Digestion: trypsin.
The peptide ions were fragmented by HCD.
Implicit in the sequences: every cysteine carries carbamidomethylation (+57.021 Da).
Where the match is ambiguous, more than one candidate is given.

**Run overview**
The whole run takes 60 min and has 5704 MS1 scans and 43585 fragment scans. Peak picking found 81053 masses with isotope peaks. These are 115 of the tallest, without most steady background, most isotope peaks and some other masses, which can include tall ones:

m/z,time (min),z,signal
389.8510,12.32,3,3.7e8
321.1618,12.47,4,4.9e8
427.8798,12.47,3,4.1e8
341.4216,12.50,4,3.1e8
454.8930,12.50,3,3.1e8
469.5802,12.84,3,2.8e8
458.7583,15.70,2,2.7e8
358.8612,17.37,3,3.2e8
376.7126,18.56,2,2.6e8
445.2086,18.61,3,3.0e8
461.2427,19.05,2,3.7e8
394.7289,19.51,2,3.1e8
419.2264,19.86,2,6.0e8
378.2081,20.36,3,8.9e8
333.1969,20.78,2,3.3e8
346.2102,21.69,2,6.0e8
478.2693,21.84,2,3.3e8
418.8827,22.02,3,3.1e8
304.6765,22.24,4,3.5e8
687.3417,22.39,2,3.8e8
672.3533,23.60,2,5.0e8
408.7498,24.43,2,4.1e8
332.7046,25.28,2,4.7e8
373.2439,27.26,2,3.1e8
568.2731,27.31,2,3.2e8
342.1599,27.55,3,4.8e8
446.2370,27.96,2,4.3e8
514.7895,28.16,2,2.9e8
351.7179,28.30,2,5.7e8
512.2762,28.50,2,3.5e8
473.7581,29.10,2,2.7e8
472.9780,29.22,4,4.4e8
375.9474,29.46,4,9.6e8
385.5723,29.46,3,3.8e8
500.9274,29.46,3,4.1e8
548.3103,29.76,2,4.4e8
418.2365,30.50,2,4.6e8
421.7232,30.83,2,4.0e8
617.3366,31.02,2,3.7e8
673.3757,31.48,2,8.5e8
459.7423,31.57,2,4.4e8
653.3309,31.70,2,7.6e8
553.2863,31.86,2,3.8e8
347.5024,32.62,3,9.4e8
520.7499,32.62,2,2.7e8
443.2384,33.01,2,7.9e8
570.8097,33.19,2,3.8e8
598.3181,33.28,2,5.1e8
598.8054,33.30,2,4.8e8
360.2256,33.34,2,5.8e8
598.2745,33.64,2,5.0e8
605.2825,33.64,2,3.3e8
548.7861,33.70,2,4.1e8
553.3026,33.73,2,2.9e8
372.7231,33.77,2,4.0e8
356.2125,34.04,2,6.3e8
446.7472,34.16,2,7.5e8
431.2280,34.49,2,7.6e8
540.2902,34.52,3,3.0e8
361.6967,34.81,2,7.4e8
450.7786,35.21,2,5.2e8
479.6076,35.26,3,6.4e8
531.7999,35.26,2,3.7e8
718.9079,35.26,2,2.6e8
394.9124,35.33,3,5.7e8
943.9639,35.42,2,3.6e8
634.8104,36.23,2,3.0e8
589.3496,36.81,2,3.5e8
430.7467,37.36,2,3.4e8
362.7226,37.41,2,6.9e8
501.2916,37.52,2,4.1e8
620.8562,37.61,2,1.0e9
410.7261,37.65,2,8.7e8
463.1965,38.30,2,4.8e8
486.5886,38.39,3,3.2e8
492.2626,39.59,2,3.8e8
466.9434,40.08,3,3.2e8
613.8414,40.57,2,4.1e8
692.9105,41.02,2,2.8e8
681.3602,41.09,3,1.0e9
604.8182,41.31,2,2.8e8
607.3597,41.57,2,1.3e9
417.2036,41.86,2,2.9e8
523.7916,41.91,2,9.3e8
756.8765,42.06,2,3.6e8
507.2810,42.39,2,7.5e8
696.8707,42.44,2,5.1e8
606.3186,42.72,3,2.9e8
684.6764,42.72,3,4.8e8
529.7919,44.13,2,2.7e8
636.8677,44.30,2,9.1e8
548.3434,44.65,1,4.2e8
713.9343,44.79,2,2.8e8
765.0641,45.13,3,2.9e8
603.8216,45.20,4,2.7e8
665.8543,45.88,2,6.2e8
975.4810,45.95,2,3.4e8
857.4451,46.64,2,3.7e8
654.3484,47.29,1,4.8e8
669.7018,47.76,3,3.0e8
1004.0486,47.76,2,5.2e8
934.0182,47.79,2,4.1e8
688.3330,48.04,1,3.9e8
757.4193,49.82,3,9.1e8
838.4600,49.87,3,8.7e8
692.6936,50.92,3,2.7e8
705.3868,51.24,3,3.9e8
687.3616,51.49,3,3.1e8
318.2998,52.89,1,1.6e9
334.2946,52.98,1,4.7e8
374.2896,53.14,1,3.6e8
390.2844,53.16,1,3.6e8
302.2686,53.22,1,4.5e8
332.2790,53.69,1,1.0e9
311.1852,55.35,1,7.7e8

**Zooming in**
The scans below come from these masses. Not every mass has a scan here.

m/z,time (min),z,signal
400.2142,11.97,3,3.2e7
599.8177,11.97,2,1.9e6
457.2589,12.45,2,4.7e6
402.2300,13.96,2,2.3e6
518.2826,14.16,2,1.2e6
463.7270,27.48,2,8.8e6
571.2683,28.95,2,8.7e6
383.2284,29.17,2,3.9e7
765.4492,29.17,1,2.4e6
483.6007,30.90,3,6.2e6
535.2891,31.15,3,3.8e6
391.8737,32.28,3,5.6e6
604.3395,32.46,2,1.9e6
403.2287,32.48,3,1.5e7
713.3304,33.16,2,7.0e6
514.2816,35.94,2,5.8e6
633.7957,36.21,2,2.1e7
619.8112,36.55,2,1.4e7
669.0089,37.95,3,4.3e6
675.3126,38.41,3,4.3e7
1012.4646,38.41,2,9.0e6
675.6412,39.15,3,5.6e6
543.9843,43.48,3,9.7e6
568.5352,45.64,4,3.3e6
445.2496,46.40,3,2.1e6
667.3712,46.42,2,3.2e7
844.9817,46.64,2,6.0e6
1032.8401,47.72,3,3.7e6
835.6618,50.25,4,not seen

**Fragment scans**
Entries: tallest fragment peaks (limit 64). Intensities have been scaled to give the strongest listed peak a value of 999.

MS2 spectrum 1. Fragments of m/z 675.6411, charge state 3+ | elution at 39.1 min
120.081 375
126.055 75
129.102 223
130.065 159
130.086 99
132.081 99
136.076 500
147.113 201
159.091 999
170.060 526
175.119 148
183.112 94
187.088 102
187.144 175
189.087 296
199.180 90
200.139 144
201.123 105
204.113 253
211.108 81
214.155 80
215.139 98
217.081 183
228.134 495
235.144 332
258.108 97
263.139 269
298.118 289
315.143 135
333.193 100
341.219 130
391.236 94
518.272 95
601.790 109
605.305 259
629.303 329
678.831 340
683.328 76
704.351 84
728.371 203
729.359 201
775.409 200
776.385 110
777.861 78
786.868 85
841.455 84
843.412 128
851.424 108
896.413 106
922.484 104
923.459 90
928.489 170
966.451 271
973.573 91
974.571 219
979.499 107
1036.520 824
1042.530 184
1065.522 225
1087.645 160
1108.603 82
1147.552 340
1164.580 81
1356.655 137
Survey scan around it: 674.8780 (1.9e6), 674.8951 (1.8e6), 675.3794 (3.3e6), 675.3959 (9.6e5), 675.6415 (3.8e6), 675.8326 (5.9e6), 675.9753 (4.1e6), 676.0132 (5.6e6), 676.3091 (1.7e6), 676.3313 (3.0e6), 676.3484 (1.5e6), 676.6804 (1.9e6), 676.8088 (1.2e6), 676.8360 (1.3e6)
Peptide matches:
1. SEQEWAN(deam)HNSLVSYFGR (fairly high)
Fragment annotation:
- immonium F, 120.081
- immonium Y, 136.076
- immonium W, 159.091
- y1, 175.119
- a2, 189.087
- b2, 217.081
- y5, 629.303
- y12^2, 683.328
- y6, 728.371
- y7, 841.455
- y15-NH3^2, 896.413
- y8, 928.489
- y9, 1042.530

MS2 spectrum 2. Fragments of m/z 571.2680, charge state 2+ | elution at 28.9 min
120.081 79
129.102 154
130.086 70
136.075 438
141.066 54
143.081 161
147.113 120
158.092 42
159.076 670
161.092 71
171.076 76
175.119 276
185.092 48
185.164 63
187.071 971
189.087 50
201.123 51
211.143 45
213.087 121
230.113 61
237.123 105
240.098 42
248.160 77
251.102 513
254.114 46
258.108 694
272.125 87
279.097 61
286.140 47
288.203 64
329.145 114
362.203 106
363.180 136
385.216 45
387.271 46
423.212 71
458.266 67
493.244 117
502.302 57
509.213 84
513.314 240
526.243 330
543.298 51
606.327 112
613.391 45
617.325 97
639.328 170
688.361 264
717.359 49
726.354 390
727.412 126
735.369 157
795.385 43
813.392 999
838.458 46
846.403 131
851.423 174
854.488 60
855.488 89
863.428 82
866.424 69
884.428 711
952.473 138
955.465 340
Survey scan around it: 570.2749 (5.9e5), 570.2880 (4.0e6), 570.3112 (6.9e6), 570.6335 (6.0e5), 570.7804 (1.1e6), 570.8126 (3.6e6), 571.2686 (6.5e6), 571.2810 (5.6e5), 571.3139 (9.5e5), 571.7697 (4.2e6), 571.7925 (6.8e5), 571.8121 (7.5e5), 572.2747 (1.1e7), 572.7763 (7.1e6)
Peptide matches:
1. DAAASSIYGMR (high)
Fragment annotation:
- immonium Y, 136.075
- int AA, 143.081
- y1-NH3, 158.092
- a2, 159.076
- y1, 175.119
- b2, 187.071
- int SI, 201.123
- a3, 230.113
- b3-H2O, 240.098
- b3, 258.108
- b4, 329.145
- y3, 363.180
- y4-NH3, 509.213
- y4, 526.243
- y5, 639.328
- y6, 726.354
- y7-H2O, 795.385
- y7, 813.392
- y8-H2O, 866.424
- y8, 884.428
- y9, 955.465

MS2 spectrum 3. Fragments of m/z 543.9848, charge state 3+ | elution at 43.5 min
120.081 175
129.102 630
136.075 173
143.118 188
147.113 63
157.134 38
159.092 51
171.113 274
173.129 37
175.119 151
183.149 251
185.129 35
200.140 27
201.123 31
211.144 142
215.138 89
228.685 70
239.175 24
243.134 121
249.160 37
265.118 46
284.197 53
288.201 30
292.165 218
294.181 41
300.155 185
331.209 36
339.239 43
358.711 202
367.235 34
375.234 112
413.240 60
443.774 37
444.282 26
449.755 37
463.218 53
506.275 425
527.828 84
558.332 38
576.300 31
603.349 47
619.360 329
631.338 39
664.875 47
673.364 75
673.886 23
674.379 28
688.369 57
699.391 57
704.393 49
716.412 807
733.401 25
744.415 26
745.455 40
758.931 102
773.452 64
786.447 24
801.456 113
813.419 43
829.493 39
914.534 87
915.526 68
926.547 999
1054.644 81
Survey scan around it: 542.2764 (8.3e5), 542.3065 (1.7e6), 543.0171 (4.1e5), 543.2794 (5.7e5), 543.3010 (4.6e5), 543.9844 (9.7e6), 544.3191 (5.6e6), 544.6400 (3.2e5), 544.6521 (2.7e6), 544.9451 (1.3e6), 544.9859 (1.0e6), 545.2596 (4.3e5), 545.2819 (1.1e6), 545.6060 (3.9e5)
Peptide matches:
1. LGLEYKPIPLMSLR (high)
Fragment annotation:
- immonium Y, 136.075
- a2, 143.118
- b2, 171.113
- int SL-CO, 173.129
- y1, 175.119
- int PI-CO, 183.149
- int SL, 201.123
- int PI, 211.144
- int LE-CO, 215.138
- int LE, 243.134
- b3, 284.197
- y2, 288.201
- int YK, 292.165
- int GLE, 300.155
- int KPI, 339.239
- y6^2, 358.711
- y3, 375.234
- b4, 413.240
- int GLEY, 463.218
- y4, 506.275
- y9^2, 527.828
- b5, 576.300
- y5, 619.360
- y11-H2O^2, 664.875
- y11^2, 673.886
- y6-NH3, 699.391
- b6, 704.393
- y6, 716.412
- y13^2, 758.931
- a7, 773.452
- b7, 801.456
- y7, 829.493
- b8, 914.534
- y8, 926.547
- y9, 1054.644

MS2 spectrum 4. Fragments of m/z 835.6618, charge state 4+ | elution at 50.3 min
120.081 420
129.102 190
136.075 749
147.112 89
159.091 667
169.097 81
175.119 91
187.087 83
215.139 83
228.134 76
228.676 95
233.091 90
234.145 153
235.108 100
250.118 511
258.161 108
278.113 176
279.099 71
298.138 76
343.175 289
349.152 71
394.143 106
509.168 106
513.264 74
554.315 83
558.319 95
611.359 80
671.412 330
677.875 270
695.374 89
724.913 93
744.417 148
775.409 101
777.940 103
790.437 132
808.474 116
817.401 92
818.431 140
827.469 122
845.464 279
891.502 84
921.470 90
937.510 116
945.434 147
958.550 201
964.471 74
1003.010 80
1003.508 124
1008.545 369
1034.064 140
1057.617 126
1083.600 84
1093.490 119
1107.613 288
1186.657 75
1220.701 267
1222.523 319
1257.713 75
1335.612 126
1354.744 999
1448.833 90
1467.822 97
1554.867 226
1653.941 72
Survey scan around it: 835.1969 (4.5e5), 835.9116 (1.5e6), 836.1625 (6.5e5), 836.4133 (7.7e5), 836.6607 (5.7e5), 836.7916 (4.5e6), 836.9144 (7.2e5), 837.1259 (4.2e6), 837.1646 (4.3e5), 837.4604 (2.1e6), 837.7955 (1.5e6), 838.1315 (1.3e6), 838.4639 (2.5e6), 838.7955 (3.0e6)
Peptide matches:
1. NYATYHTLEEIYDFMDILVAEHPQLVSK (high)
Fragment annotation:
- immonium F, 120.081
- y1-H2O, 129.102
- immonium Y, 136.075
- y1, 147.112
- y4-NH3^2, 215.139
- y2, 234.145
- int YA, 235.108
- a2, 250.118
- b2, 278.113
- int YD, 279.099
- b3, 349.152
- int DFM, 394.143
- int DFMD, 509.168
- y10^2, 554.315
- y6, 671.412
- y13^2, 724.913
- y14^2, 790.437
- y7, 808.474
- y16^2, 921.470
- y8, 937.510
- b8, 964.471
- y17^2, 1003.010
- y17^2 iso1, 1003.508
- y9, 1008.545
- b9, 1093.490
- y10, 1107.613
- y11, 1220.701
- b10, 1222.523
- b11, 1335.612
- y13, 1448.833

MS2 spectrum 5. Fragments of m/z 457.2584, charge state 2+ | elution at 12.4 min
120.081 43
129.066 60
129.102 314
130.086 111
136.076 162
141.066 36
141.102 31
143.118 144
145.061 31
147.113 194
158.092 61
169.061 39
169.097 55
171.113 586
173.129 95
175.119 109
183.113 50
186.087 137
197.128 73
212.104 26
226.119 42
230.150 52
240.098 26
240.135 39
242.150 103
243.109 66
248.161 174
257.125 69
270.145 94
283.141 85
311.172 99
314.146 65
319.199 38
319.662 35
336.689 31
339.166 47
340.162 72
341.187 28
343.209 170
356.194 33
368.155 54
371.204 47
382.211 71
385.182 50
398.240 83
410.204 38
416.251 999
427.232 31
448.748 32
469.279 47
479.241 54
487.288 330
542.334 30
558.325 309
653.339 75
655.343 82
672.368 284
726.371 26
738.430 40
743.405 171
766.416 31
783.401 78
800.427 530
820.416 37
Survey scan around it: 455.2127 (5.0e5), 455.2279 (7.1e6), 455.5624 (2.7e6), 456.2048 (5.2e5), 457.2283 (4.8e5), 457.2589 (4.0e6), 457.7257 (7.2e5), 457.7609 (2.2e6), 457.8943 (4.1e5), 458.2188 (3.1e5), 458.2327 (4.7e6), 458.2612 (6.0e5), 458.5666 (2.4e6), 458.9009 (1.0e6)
Peptide matches:
1. LGANAAPATK (high)
Fragment annotation:
- int GA, 129.066
- y1-H2O, 129.102
- y1-NH3, 130.086
- int AP-CO, 141.102
- a2, 143.118
- y1, 147.113
- int AN-CO, 158.092
- int AP, 169.097
- b2, 171.113
- int AN, 186.087
- y2-H2O, 230.150
- int AAP, 240.135
- b3, 242.150
- int GAN, 243.109
- y2, 248.161
- int ANA, 257.125
- int PAT, 270.145
- int AAPA, 311.172
- int GANA, 314.146
- y3, 319.199
- y7^2, 336.689
- b4-NH3, 339.166
- b4, 356.194
- y4-H2O, 398.240
- b5-NH3, 410.204
- y4, 416.251
- b5, 427.232
- parent-NH3^2, 448.748
- y5-H2O, 469.279
- y5, 487.288
- y6, 558.325
- y7-NH3, 655.343
- y7, 672.368
- y8, 743.405
- y9-NH3, 783.401
- y9, 800.427

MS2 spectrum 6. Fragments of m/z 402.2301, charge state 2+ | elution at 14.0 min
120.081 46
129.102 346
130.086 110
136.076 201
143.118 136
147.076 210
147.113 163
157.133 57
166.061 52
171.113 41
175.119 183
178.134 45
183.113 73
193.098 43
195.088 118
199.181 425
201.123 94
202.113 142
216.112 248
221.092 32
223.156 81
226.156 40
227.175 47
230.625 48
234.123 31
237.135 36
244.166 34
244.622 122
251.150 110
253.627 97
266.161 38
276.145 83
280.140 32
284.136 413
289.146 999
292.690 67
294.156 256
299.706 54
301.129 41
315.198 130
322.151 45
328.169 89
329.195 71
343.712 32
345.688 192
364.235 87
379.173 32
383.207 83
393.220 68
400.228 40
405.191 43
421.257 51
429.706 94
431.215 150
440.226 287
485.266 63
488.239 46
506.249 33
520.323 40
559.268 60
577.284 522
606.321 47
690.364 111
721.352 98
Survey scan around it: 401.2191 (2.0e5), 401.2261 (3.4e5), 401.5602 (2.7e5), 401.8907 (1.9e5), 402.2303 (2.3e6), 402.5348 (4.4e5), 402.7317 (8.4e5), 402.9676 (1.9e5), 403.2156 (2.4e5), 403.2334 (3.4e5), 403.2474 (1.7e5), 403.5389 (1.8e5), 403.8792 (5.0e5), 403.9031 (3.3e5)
Peptide matches:
1. LLHGVHGA (high)
Fragment annotation:
- y2, 147.076
- int HG, 195.088
- a2, 199.181
- int LH-CO, 223.156
- b2, 227.175
- int VH, 237.135
- int LH, 251.150
- y3, 284.136
- y6^2, 289.146
- int HGV, 294.156
- b6^2, 329.195
- y7^2, 345.688
- b3, 364.235
- y4, 383.207
- parent-H2O^2, 393.220
- b4, 421.257
- int HGVH, 431.215
- y5, 440.226
- b5, 520.323
- y6, 577.284
- y7, 690.364

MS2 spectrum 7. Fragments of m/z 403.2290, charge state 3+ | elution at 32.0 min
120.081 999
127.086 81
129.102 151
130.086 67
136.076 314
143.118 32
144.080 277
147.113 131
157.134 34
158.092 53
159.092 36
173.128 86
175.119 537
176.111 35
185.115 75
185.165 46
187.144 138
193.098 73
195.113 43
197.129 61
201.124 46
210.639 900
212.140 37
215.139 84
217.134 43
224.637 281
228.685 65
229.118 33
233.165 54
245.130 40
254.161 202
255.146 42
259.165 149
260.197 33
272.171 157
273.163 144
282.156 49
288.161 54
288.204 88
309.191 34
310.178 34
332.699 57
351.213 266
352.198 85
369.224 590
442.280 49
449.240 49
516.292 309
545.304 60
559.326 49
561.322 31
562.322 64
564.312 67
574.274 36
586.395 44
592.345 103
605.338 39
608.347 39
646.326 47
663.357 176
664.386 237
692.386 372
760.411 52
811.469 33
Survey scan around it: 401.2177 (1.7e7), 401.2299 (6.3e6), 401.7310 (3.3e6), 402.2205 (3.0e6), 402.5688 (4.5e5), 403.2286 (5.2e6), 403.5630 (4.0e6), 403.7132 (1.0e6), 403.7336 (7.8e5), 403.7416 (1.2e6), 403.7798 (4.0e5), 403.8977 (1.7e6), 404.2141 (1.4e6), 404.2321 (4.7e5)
Peptide matches:
1. PRPPPFFPPR (high)
Fragment annotation:
- immonium F, 120.081
- y1-NH3, 158.092
- y1, 175.119
- b3^2, 176.111
- y3^2, 185.115
- int PP, 195.113
- int PF-CO, 217.134
- b4^2, 224.637
- int PF, 245.130
- b2, 254.161
- y2-NH3, 255.146
- y2, 272.171
- b5^2, 273.163
- b3, 351.213
- y3-NH3, 352.198
- y3, 369.224
- y4, 516.292
- y5, 663.357
- b6, 692.386
- y6, 760.411

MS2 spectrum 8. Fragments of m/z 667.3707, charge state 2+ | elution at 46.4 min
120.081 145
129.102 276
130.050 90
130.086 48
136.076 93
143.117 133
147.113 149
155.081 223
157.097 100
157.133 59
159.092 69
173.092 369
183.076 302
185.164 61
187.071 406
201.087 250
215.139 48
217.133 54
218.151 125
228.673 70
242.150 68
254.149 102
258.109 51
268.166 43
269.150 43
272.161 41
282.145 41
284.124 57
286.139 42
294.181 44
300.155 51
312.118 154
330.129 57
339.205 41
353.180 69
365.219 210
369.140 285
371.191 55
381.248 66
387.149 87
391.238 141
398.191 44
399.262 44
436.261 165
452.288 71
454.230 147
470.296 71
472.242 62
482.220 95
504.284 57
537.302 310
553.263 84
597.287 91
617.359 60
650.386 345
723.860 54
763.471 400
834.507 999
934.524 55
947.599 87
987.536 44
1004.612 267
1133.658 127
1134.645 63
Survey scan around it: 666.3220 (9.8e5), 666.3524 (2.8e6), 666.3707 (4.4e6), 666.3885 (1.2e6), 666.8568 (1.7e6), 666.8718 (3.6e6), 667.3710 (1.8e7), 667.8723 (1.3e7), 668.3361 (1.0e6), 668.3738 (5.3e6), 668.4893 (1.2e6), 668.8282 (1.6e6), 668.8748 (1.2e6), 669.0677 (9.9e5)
Peptide matches:
1. EAEGIALLTAFAK (high)
Fragment annotation:
- immonium F, 120.081
- y1-H2O, 129.102
- y1-NH3, 130.086
- y1, 147.113
- a2, 173.092
- b2-H2O, 183.076
- int EG, 187.071
- b2, 201.087
- int LT, 215.139
- y2, 218.151
- int GIA, 242.150
- int AEG, 258.109
- int EGI-H2O, 282.145
- int EGI, 300.155
- b3-H2O, 312.118
- b3, 330.129
- y3, 365.219
- b4-H2O, 369.140
- int AEGI, 371.191
- b4, 387.149
- int ALLT, 399.262
- b5-H2O, 482.220
- y5, 537.302
- b6-H2O, 553.263
- y6, 650.386
- y7, 763.471
- y8, 834.507
- y9, 947.599
- y10, 1004.612
- y11, 1133.658

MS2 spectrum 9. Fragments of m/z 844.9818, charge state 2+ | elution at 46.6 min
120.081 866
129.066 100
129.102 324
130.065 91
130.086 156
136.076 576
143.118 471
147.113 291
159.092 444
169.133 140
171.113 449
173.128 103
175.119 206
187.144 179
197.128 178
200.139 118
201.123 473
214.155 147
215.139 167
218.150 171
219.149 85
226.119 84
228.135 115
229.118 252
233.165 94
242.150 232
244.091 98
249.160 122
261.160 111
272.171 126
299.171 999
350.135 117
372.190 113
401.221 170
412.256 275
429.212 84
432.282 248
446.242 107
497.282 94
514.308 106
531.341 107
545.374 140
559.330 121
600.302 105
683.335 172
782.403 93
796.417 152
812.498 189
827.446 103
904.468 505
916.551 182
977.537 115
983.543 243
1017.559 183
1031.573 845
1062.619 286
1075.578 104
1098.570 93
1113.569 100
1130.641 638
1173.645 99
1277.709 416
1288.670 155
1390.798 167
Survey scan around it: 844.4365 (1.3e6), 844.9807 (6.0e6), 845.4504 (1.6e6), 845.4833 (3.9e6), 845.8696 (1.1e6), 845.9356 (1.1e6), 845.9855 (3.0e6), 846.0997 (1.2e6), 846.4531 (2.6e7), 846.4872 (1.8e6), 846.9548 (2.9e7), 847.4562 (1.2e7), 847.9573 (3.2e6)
Peptide matches:
1. GLQLFVN(deam)GNSLLTIAK (high)
Fragment annotation:
- immonium F, 120.081
- y1-H2O, 129.102
- y1-NH3, 130.086
- a2, 143.118
- y1, 147.113
- b2, 171.113
- int LT-CO, 187.144
- int LT-H2O, 197.128
- y2-H2O, 200.139
- y2-NH3, 201.123
- int LQ-CO, 214.155
- int LT, 215.139
- y2, 218.150
- int LF-CO, 233.165
- int LQ, 242.150
- int LF, 261.160
- b3, 299.171
- int GNSL, 372.190
- b4, 412.256
- y4, 432.282
- b5, 559.330
- y9, 916.551
- y10, 1031.573
- y11, 1130.641
- y12, 1277.709
- y13, 1390.798

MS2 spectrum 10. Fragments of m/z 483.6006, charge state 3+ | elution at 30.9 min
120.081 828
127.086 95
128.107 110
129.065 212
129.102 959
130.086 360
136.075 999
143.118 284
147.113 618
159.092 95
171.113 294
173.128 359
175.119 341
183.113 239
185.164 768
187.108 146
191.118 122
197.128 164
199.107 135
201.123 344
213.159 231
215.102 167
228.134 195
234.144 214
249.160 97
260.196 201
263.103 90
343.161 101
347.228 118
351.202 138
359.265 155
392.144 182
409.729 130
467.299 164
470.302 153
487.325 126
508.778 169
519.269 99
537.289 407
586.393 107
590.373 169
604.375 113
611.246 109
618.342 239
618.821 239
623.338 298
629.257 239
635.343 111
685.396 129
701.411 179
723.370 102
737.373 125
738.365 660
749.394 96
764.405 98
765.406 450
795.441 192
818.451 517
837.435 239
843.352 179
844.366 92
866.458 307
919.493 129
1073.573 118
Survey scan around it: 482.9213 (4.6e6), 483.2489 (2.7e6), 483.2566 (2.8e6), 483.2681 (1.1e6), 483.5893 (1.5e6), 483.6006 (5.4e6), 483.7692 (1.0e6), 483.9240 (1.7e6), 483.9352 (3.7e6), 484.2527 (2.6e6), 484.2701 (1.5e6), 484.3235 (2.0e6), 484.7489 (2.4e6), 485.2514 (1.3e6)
Peptide matches:
1. VLYGPTPVRDGFK (high)
Fragment annotation:
- immonium F, 120.081
- y1-H2O, 129.102
- y1-NH3, 130.086
- immonium Y, 136.075
- y1, 147.113
- a2, 185.164
- b2, 213.159
- y3, 351.202
- y7^2, 409.729
- y9^2, 508.778
- y10^2, 537.289
- y11^2, 618.821
- y7, 818.451
- y8, 919.493
- y10, 1073.573

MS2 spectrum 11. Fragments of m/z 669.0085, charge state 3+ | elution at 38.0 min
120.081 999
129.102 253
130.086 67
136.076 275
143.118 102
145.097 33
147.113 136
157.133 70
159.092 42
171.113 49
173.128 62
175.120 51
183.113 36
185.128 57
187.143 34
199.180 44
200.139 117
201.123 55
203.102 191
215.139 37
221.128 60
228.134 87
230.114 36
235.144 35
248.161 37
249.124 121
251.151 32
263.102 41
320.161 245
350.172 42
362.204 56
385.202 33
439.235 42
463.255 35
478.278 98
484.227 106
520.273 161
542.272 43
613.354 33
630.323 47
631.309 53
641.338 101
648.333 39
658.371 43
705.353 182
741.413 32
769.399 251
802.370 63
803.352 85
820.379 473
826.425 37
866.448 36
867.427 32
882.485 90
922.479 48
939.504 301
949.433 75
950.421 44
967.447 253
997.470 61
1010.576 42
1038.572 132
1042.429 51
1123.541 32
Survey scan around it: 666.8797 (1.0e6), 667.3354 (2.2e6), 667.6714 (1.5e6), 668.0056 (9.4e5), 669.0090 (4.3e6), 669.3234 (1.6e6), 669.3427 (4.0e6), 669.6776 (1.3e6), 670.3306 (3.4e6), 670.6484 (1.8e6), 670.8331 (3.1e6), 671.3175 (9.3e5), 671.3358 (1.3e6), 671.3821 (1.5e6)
Peptide matches:
1. NLLHYQIGVFN(deam)GQGTNTK (high)
Fragment annotation:
- immonium F, 120.081
- y1-H2O, 129.102
- y1-NH3, 130.086
- immonium Y, 136.076
- int IG-CO, 143.118
- y1, 147.113
- int IG, 171.113
- a2, 200.139
- b2, 228.134
- y2, 248.161
- int LH, 251.151
- int FN(deam), 263.102
- y3, 362.204
- b6^2, 385.202
- y4, 463.255
- b4, 478.278
- y9^2, 484.227
- y5, 520.273
- int LHYQ, 542.272
- y6-H2O, 630.323
- y6-NH3, 631.309
- b5, 641.338
- y6, 648.333
- y7, 705.353
- b6, 769.399
- y8-H2O, 802.370
- y8-NH3, 803.352
- y8, 820.379
- b7, 882.485
- b8-NH3, 922.479
- b8, 939.504
- y9-H2O, 949.433
- y9-NH3, 950.421
- y9, 967.447
- a9, 1010.576
- b9, 1038.572
- y11, 1123.541

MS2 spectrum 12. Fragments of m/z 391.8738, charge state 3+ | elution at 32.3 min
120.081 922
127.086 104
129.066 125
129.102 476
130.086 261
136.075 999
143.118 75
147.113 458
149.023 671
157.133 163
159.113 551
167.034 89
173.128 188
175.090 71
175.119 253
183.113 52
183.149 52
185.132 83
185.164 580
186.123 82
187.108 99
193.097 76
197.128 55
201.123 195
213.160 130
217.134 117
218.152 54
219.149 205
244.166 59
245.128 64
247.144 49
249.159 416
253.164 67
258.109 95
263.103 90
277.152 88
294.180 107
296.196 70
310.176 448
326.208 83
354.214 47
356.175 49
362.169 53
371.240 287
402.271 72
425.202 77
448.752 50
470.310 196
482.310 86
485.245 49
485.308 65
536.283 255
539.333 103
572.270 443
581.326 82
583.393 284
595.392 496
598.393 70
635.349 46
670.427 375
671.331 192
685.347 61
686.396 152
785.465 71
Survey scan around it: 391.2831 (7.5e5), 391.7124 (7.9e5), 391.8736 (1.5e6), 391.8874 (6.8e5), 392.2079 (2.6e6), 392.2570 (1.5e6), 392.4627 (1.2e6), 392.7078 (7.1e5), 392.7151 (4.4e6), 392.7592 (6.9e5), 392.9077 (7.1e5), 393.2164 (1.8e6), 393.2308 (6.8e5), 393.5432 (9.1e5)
Peptide matches:
1. MGAEVFHALAK (high)
Fragment annotation:
- immonium F, 120.081
- y1-H2O, 129.102
- y1-NH3, 130.086
- y1, 147.113
- y2-NH3, 201.123
- y2, 218.152
- y4, 402.271
- y8-H2O^2, 448.752
- y5, 539.333
- y6, 686.396
- y7, 785.465

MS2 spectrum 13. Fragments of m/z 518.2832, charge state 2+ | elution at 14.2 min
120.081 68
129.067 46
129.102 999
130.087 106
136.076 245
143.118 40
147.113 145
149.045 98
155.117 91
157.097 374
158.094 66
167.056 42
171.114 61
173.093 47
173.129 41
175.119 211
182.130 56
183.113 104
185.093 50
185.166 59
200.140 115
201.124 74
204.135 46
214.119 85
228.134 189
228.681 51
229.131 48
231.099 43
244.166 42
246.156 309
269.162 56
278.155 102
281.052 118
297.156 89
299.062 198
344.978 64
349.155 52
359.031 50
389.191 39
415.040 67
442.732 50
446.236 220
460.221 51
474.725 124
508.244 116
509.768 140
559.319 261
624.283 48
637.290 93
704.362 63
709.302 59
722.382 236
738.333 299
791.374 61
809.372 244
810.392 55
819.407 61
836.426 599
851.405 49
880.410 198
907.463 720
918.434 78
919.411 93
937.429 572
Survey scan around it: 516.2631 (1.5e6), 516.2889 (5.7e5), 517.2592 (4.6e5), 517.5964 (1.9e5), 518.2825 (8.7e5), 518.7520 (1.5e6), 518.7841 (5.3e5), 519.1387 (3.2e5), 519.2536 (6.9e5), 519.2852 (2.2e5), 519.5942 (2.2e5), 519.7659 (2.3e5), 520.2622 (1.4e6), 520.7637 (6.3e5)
Peptide matches:
1. KANYIAEAR (high)
Fragment annotation:
- immonium Y, 136.076
- y1-NH3, 158.094
- y1, 175.119
- b2-H2O, 182.130
- b2-NH3, 183.113
- b2, 200.140
- y2-NH3, 229.131
- y2, 246.156
- b3-NH3, 297.156
- y4, 446.236
- b4-NH3, 460.221
- parent-NH3^2, 509.768
- y5, 559.319
- y6, 722.382
- y7-NH3, 819.407
- y7, 836.426
- y8, 907.463

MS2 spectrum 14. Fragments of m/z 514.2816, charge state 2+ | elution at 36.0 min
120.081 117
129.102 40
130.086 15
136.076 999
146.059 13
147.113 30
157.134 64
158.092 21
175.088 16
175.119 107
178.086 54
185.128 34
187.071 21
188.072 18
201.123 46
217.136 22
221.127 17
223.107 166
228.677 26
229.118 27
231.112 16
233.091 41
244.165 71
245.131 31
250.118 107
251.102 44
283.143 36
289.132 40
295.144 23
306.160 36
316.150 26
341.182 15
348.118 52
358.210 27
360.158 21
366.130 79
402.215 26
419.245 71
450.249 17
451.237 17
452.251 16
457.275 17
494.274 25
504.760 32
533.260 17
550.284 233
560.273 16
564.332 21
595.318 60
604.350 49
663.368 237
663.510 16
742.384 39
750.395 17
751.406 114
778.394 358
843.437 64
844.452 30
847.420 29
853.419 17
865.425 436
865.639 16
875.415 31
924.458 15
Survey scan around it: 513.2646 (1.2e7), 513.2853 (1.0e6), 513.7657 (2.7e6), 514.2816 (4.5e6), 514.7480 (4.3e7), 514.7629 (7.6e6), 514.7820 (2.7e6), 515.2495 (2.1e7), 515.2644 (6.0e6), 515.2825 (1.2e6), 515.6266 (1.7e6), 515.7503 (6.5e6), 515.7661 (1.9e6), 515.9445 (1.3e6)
Peptide matches:
1. ALTFTVGYR (low)
Fragment annotation:
- immonium F, 120.081
- immonium Y, 136.076
- a2, 157.134
- y1-NH3, 158.092
- y1, 175.119
- b2, 185.128
- y4, 494.274
- y5, 595.318
- y6, 742.384
- y7, 843.437

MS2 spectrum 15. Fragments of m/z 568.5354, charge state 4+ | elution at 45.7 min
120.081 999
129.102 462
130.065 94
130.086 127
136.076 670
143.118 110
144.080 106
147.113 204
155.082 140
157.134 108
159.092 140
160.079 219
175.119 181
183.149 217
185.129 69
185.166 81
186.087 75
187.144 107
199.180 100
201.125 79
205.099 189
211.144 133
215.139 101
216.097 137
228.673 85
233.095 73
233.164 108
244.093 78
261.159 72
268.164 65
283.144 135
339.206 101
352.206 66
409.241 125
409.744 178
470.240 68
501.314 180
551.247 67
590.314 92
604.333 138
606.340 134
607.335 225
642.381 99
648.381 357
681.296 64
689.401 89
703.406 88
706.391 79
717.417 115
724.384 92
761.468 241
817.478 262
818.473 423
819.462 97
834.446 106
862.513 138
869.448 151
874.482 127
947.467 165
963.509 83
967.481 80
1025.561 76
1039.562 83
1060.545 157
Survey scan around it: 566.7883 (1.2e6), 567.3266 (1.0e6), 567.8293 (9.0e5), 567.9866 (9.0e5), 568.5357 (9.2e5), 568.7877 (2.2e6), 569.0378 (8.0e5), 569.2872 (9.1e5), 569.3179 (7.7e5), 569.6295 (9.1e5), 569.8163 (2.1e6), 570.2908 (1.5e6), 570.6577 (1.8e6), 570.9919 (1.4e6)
Peptide matches:
1. MTNEEAFKFILEDLDKAEK (fairly high)
Fragment annotation:
- immonium F, 120.081
- y1-H2O, 129.102
- y1-NH3, 130.086
- y1, 147.113
- a2, 205.099
- b2, 233.095
- y6^2, 352.206
- y5, 590.314
- y8, 947.467
- y9, 1060.545

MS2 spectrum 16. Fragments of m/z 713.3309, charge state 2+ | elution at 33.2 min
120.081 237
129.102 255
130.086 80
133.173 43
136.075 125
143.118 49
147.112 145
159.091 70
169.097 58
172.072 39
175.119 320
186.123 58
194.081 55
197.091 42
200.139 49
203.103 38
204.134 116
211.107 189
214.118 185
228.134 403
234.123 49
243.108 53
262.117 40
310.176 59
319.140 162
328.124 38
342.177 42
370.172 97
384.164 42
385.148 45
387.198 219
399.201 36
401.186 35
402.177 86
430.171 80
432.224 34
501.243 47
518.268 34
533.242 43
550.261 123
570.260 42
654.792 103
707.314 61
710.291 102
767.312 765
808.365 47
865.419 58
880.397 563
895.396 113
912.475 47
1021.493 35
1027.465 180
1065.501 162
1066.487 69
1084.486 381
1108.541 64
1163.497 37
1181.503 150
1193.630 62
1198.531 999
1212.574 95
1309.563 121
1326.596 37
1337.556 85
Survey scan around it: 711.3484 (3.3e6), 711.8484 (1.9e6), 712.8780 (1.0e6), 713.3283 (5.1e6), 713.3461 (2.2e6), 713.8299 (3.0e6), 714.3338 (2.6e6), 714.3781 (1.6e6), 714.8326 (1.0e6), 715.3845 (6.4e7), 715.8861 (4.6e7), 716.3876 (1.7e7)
Peptide matches:
1. VQNGFLGCYPDR (high)
Fragment annotation:
- immonium F, 120.081
- immonium Y, 136.075
- int NG, 172.072
- y1, 175.119
- a2, 200.139
- b2-NH3, 211.107
- b2, 228.134
- int QN, 243.108
- int NGF, 319.140
- b3, 342.177
- y3-NH3, 370.172
- y6^2, 384.164
- y3, 387.198
- b4, 399.201
- int NGFL, 432.224
- y4, 550.261
- y11-H2O^2, 654.792
- y5, 710.291
- y6, 767.312
- y7, 880.397
- y8, 1027.465
- y9, 1084.486
- y10-NH3, 1181.503
- y10, 1198.531
- y11-NH3, 1309.563
- y11, 1326.596

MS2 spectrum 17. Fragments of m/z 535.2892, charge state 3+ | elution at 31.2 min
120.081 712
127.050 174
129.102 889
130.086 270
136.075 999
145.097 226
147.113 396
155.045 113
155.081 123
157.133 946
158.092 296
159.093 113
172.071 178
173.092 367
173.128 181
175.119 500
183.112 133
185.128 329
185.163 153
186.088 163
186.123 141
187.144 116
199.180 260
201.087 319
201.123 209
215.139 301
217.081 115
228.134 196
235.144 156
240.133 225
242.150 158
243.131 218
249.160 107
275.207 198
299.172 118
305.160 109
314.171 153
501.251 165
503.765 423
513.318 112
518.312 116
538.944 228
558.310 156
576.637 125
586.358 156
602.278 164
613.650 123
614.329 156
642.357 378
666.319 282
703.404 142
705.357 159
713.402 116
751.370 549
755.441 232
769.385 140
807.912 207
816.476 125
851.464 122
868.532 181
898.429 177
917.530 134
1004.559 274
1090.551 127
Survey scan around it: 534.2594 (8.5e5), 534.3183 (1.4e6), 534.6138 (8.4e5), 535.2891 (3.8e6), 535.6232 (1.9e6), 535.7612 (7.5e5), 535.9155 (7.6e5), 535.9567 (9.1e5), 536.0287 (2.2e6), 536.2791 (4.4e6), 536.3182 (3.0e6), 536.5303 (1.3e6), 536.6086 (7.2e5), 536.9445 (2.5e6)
Peptide matches:
1. NALNVTGNIMSPDKK via the M+2 peak (medium)
Fragment annotation:
- y1-H2O, 129.102
- y1-NH3, 130.086
- y1, 147.113
- a2, 158.092
- b2, 186.088
- y4-H2O^2, 235.144
- y2, 275.207
- b3, 299.172
- y6, 705.357
- y10, 1090.551

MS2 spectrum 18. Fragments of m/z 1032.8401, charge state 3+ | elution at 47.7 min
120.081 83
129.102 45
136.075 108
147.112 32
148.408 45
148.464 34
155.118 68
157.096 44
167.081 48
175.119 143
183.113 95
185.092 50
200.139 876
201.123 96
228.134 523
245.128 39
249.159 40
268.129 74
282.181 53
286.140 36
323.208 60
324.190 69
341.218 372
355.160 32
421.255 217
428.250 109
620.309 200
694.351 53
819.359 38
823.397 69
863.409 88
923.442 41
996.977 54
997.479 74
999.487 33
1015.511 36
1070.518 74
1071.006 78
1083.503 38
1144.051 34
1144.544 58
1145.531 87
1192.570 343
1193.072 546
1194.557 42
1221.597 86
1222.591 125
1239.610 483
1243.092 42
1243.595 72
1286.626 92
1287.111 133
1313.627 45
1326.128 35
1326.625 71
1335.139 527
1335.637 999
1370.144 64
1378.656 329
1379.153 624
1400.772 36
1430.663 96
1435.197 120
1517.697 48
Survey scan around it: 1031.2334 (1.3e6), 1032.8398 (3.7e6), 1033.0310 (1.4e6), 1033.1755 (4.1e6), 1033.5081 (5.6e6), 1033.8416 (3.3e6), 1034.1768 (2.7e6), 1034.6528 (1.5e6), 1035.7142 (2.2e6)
Peptide matches:
1. NLLSPSTPFFFNTLYDPYREGTDFVR (high)
Fragment annotation:
- immonium F, 120.081
- immonium Y, 136.075
- int SP-CO, 157.096
- int SP-H2O, 167.081
- y1, 175.119
- int LS-H2O, 183.113
- int SP, 185.092
- a2, 200.139
- int LS, 201.123
- b2, 228.134
- int PF, 245.128
- int PST-H2O, 268.129
- int PST, 286.140
- b3-H2O, 323.208
- b3-NH3, 324.190
- b3, 341.218
- y3, 421.255
- b4, 428.250
- y10^2, 620.309
- y6, 694.351
- y7, 823.397
- y15^2, 923.442
- y16^2, 996.977
- y16^2 iso1, 997.479
- y17^2, 1070.518
- y18^2, 1144.051
- y18^2 iso1, 1144.544
- y19^2, 1192.570
- b20-H2O^2, 1193.072
- y10-H2O, 1221.597
- y10-NH3, 1222.591
- y10, 1239.610
- y20^2, 1243.092
- y20^2 iso1, 1243.595
- y22-H2O^2, 1326.128
- y22-NH3^2, 1326.625
- y22^2, 1335.139
- y22^2 iso1, 1335.637
- y23-NH3^2, 1370.144
- y23^2, 1378.656
- y23^2 iso1, 1379.153
- y24^2, 1435.197
- y12, 1517.697

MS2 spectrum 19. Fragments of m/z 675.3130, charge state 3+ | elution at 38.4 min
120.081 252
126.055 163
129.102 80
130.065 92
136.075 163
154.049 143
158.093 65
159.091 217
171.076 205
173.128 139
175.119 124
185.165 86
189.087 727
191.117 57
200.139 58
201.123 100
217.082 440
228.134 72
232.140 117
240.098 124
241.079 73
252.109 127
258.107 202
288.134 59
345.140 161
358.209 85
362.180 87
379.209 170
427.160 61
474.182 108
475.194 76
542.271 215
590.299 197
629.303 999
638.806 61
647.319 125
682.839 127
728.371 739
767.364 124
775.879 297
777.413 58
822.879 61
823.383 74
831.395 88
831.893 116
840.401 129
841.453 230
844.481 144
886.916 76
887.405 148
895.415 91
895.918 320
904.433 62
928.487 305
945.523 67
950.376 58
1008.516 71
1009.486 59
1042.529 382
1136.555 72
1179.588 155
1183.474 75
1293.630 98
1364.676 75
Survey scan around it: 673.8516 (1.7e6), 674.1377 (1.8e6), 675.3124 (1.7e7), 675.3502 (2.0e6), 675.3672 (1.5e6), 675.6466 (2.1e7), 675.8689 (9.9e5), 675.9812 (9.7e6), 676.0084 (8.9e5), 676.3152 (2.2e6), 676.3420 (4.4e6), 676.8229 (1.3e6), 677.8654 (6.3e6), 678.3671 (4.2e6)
Compared with scan 1, this peptide measures about 0.98 Da lighter. Shared peaks include that scan's b2, y1, y5, y6, y7, y8 and y9. Shifted by that mass, divided by the ion's charge: scan 1's y12^2 to 682.839.
Peptide matches:
1. SEQEWANHNSLVSYFGR (high)
Fragment annotation:
- immonium F, 120.081
- immonium Y, 136.075
- y1-NH3, 158.093
- immonium W, 159.091
- int SL-CO, 173.128
- y1, 175.119
- a2, 189.087
- int SL, 201.123
- b2, 217.082
- y2, 232.140
- int EQ-H2O, 240.098
- int NH, 252.109
- int EQ, 258.107
- b3, 345.140
- y3-NH3, 362.180
- y3, 379.209
- b4, 474.182
- y4, 542.271
- y10^2, 590.299
- y5, 629.303
- y11-NH3^2, 638.806
- y11^2, 647.319
- y12^2, 682.839
- y6, 728.371
- y13-NH3^2, 767.364
- y13^2, 775.879
- y14-H2O^2, 831.395
- y14-NH3^2, 831.893
- y14^2, 840.401
- y7, 841.453
- y15-H2O^2, 895.415
- y15-NH3^2, 895.918
- y15^2, 904.433
- y8, 928.487
- y9, 1042.529
- y10, 1179.588
- b10, 1183.474
- y11, 1293.630
- y12, 1364.676

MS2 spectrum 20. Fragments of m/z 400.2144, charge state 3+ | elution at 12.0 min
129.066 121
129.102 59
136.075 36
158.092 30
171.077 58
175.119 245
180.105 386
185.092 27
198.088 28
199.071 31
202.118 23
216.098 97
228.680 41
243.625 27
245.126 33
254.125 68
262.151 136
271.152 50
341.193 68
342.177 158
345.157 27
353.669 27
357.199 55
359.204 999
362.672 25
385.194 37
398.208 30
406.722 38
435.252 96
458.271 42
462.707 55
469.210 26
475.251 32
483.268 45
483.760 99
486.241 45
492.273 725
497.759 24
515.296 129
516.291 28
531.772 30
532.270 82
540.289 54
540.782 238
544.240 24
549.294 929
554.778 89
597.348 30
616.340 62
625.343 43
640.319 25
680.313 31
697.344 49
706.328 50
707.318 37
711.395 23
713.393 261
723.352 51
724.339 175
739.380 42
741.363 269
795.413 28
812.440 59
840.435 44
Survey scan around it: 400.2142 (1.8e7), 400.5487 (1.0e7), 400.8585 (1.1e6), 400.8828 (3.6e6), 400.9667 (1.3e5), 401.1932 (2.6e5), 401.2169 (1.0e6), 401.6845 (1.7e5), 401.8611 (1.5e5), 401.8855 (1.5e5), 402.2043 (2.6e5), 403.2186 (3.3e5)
Peptide matches:
1. TNNRPTGVPSR (high)
Fragment annotation:
- y1-NH3, 158.092
- y1, 175.119
- y3^2, 180.105
- int PS, 185.092
- b2-H2O, 198.088
- b2-NH3, 199.071
- b2, 216.098
- b4^2, 243.625
- y2-NH3, 245.126
- y2, 262.151
- int NR, 271.152
- y3-H2O, 341.193
- y3-NH3, 342.177
- y7^2, 357.199
- y3, 359.204
- b7-NH3^2, 362.672
- int NNR, 385.194
- y8^2, 435.252
- y4, 458.271
- b4-NH3, 469.210
- y9-H2O^2, 483.268
- y9-NH3^2, 483.760
- b4, 486.241
- y9^2, 492.273
- y5, 515.296
- y10-H2O^2, 540.289
- y10-NH3^2, 540.782
- y10^2, 549.294
- y6, 616.340
- y7, 713.393
- b7-H2O, 723.352
- b7-NH3, 724.339
- b7, 741.363
- a8, 812.440
- b8, 840.435

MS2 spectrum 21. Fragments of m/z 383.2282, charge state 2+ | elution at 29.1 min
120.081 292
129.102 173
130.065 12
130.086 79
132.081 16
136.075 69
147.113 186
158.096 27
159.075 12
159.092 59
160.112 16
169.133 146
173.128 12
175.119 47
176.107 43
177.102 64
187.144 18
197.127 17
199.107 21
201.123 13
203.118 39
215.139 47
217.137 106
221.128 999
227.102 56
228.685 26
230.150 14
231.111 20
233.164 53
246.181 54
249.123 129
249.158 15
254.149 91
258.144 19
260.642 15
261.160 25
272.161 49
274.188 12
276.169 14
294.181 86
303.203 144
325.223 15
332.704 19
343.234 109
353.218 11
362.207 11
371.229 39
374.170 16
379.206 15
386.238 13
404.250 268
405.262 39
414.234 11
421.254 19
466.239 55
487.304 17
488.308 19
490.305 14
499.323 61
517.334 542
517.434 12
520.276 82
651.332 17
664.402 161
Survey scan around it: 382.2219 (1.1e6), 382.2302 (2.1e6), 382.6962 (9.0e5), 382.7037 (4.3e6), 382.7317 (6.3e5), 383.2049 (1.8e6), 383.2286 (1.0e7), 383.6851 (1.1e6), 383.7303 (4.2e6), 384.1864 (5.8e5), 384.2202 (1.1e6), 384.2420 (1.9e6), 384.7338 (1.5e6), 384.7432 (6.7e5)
Peptide matches:
1. TFLTGVK (fairly high)
Fragment annotation:
- immonium F, 120.081
- y1-H2O, 129.102
- y1-NH3, 130.086
- y1, 147.113
- int TG, 159.075
- int LT-CO, 187.144
- int LT-H2O, 197.127
- int LT, 215.139
- a2, 221.128
- b2-H2O, 231.111
- int FL-CO, 233.164
- y2, 246.181
- b2, 249.123
- int LTG-H2O, 254.149
- int TGV, 258.144
- int FL, 261.160
- int LTG, 272.161
- y3, 303.203
- y6^2, 332.704
- b3, 362.207
- int LTGV, 371.229
- y4-H2O, 386.238
- y4, 404.250
- y5-H2O, 499.323
- y5, 517.334
- b5, 520.276
- y6, 664.402

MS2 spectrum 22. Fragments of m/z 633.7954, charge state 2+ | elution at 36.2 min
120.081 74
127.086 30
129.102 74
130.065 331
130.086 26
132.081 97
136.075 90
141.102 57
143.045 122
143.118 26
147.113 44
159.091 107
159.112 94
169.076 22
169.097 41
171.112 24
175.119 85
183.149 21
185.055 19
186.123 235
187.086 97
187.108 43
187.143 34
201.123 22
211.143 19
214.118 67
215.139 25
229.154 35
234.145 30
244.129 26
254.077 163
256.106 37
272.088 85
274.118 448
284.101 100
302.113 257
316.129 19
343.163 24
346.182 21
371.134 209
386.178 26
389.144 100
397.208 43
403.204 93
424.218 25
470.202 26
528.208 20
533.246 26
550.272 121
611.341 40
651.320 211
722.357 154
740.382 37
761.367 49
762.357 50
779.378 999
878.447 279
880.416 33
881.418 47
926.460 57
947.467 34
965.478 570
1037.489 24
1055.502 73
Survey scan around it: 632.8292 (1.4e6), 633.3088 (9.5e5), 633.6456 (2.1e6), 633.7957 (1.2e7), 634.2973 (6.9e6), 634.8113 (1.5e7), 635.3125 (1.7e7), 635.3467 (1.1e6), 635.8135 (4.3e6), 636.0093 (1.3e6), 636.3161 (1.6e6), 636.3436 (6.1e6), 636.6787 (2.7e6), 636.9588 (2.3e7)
Peptide matches:
1. DWSVGATFGGNR (high)
Fragment annotation:
- immonium F, 120.081
- immonium W, 159.091
- int SV-CO, 159.112
- int SV-H2O, 169.097
- y1, 175.119
- int SV, 187.108
- int SVG, 244.129
- a2, 274.118
- b2-H2O, 284.101
- b2, 302.113
- y3, 346.182
- b3-H2O, 371.134
- y4-NH3, 386.178
- b3, 389.144
- y4, 403.204
- b4-H2O, 470.202
- y5-NH3, 533.246
- y5, 550.272
- y6, 651.320
- y7, 722.357
- y8-H2O, 761.367
- y8-NH3, 762.357
- y8, 779.378
- y9, 878.447
- y10-H2O, 947.467
- y10, 965.478

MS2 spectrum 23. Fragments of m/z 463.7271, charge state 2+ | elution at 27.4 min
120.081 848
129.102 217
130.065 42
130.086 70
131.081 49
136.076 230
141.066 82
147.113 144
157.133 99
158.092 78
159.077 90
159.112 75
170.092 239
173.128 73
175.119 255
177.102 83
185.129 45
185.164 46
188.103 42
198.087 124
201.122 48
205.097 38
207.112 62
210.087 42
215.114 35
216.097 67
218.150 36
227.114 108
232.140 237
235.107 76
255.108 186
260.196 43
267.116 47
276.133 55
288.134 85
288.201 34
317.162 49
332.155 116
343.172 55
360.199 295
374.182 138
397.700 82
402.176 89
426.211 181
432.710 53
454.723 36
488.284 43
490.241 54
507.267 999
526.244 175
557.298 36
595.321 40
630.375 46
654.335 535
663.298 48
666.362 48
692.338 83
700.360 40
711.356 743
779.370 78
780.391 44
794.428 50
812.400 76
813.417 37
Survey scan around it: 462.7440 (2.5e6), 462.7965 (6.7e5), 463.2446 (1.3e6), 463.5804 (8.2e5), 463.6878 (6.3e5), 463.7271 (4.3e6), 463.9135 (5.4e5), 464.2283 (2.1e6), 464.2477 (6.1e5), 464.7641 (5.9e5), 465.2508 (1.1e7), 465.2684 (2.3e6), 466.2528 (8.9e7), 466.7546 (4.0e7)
Peptide matches:
1. GGTGFFQGR (high)
Fragment annotation:
- immonium F, 120.081
- int GT-CO, 131.081
- int GT-H2O, 141.066
- y1-NH3, 158.092
- int GT, 159.077
- y1, 175.119
- int GF-CO, 177.102
- a3, 188.103
- b3-H2O, 198.087
- int GF, 205.097
- y2-NH3, 215.114
- b3, 216.097
- y2, 232.140
- b4-H2O, 255.108
- int FQ, 276.133
- y3-NH3, 343.172
- y3, 360.199
- y7-H2O^2, 397.700
- b5-H2O, 402.176
- y8-H2O^2, 426.211
- parent-H2O^2, 454.723
- y4-NH3, 490.241
- y4, 507.267
- y5, 654.335
- y6, 711.356
- y7, 812.400

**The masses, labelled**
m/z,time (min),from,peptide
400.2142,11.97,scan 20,TNNRPTGVPSR
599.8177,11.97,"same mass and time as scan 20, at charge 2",TNNRPTGVPSR
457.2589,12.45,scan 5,LGANAAPATK
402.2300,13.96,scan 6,LLHGVHGA
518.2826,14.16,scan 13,KANYIAEAR
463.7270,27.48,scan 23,GGTGFFQGR
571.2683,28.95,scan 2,DAAASSIYGMR
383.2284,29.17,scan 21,TFLTGVK
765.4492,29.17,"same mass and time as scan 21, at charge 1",TFLTGVK
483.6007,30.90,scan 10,VLYGPTPVRDGFK
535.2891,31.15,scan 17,NALNVTGNIMSPDKK via the M+2 peak (uncertain)
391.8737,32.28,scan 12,MGAEVFHALAK
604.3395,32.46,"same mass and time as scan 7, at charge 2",PRPPPFFPPR
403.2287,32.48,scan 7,PRPPPFFPPR
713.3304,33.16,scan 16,VQNGFLGCYPDR
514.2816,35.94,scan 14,ALTFTVGYR (uncertain)
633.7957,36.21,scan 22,DWSVGATFGGNR
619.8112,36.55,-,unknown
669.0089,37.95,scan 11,NLLHYQIGVFN(deam)GQGTNTK
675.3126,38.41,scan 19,SEQEWANHNSLVSYFGR
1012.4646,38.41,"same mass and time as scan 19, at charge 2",SEQEWANHNSLVSYFGR
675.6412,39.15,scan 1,SEQEWAN(deam)HNSLVSYFGR
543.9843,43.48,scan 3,LGLEYKPIPLMSLR
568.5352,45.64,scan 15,MTNEEAFKFILEDLDKAEK
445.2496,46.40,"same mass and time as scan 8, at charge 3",EAEGIALLTAFAK
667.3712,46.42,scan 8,EAEGIALLTAFAK
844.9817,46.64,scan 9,GLQLFVN(deam)GNSLLTIAK
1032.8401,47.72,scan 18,NLLSPSTPFFFNTLYDPYREGTDFVR
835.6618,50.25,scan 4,NYATYHTLEEIYDFMDILVAEHPQLVSK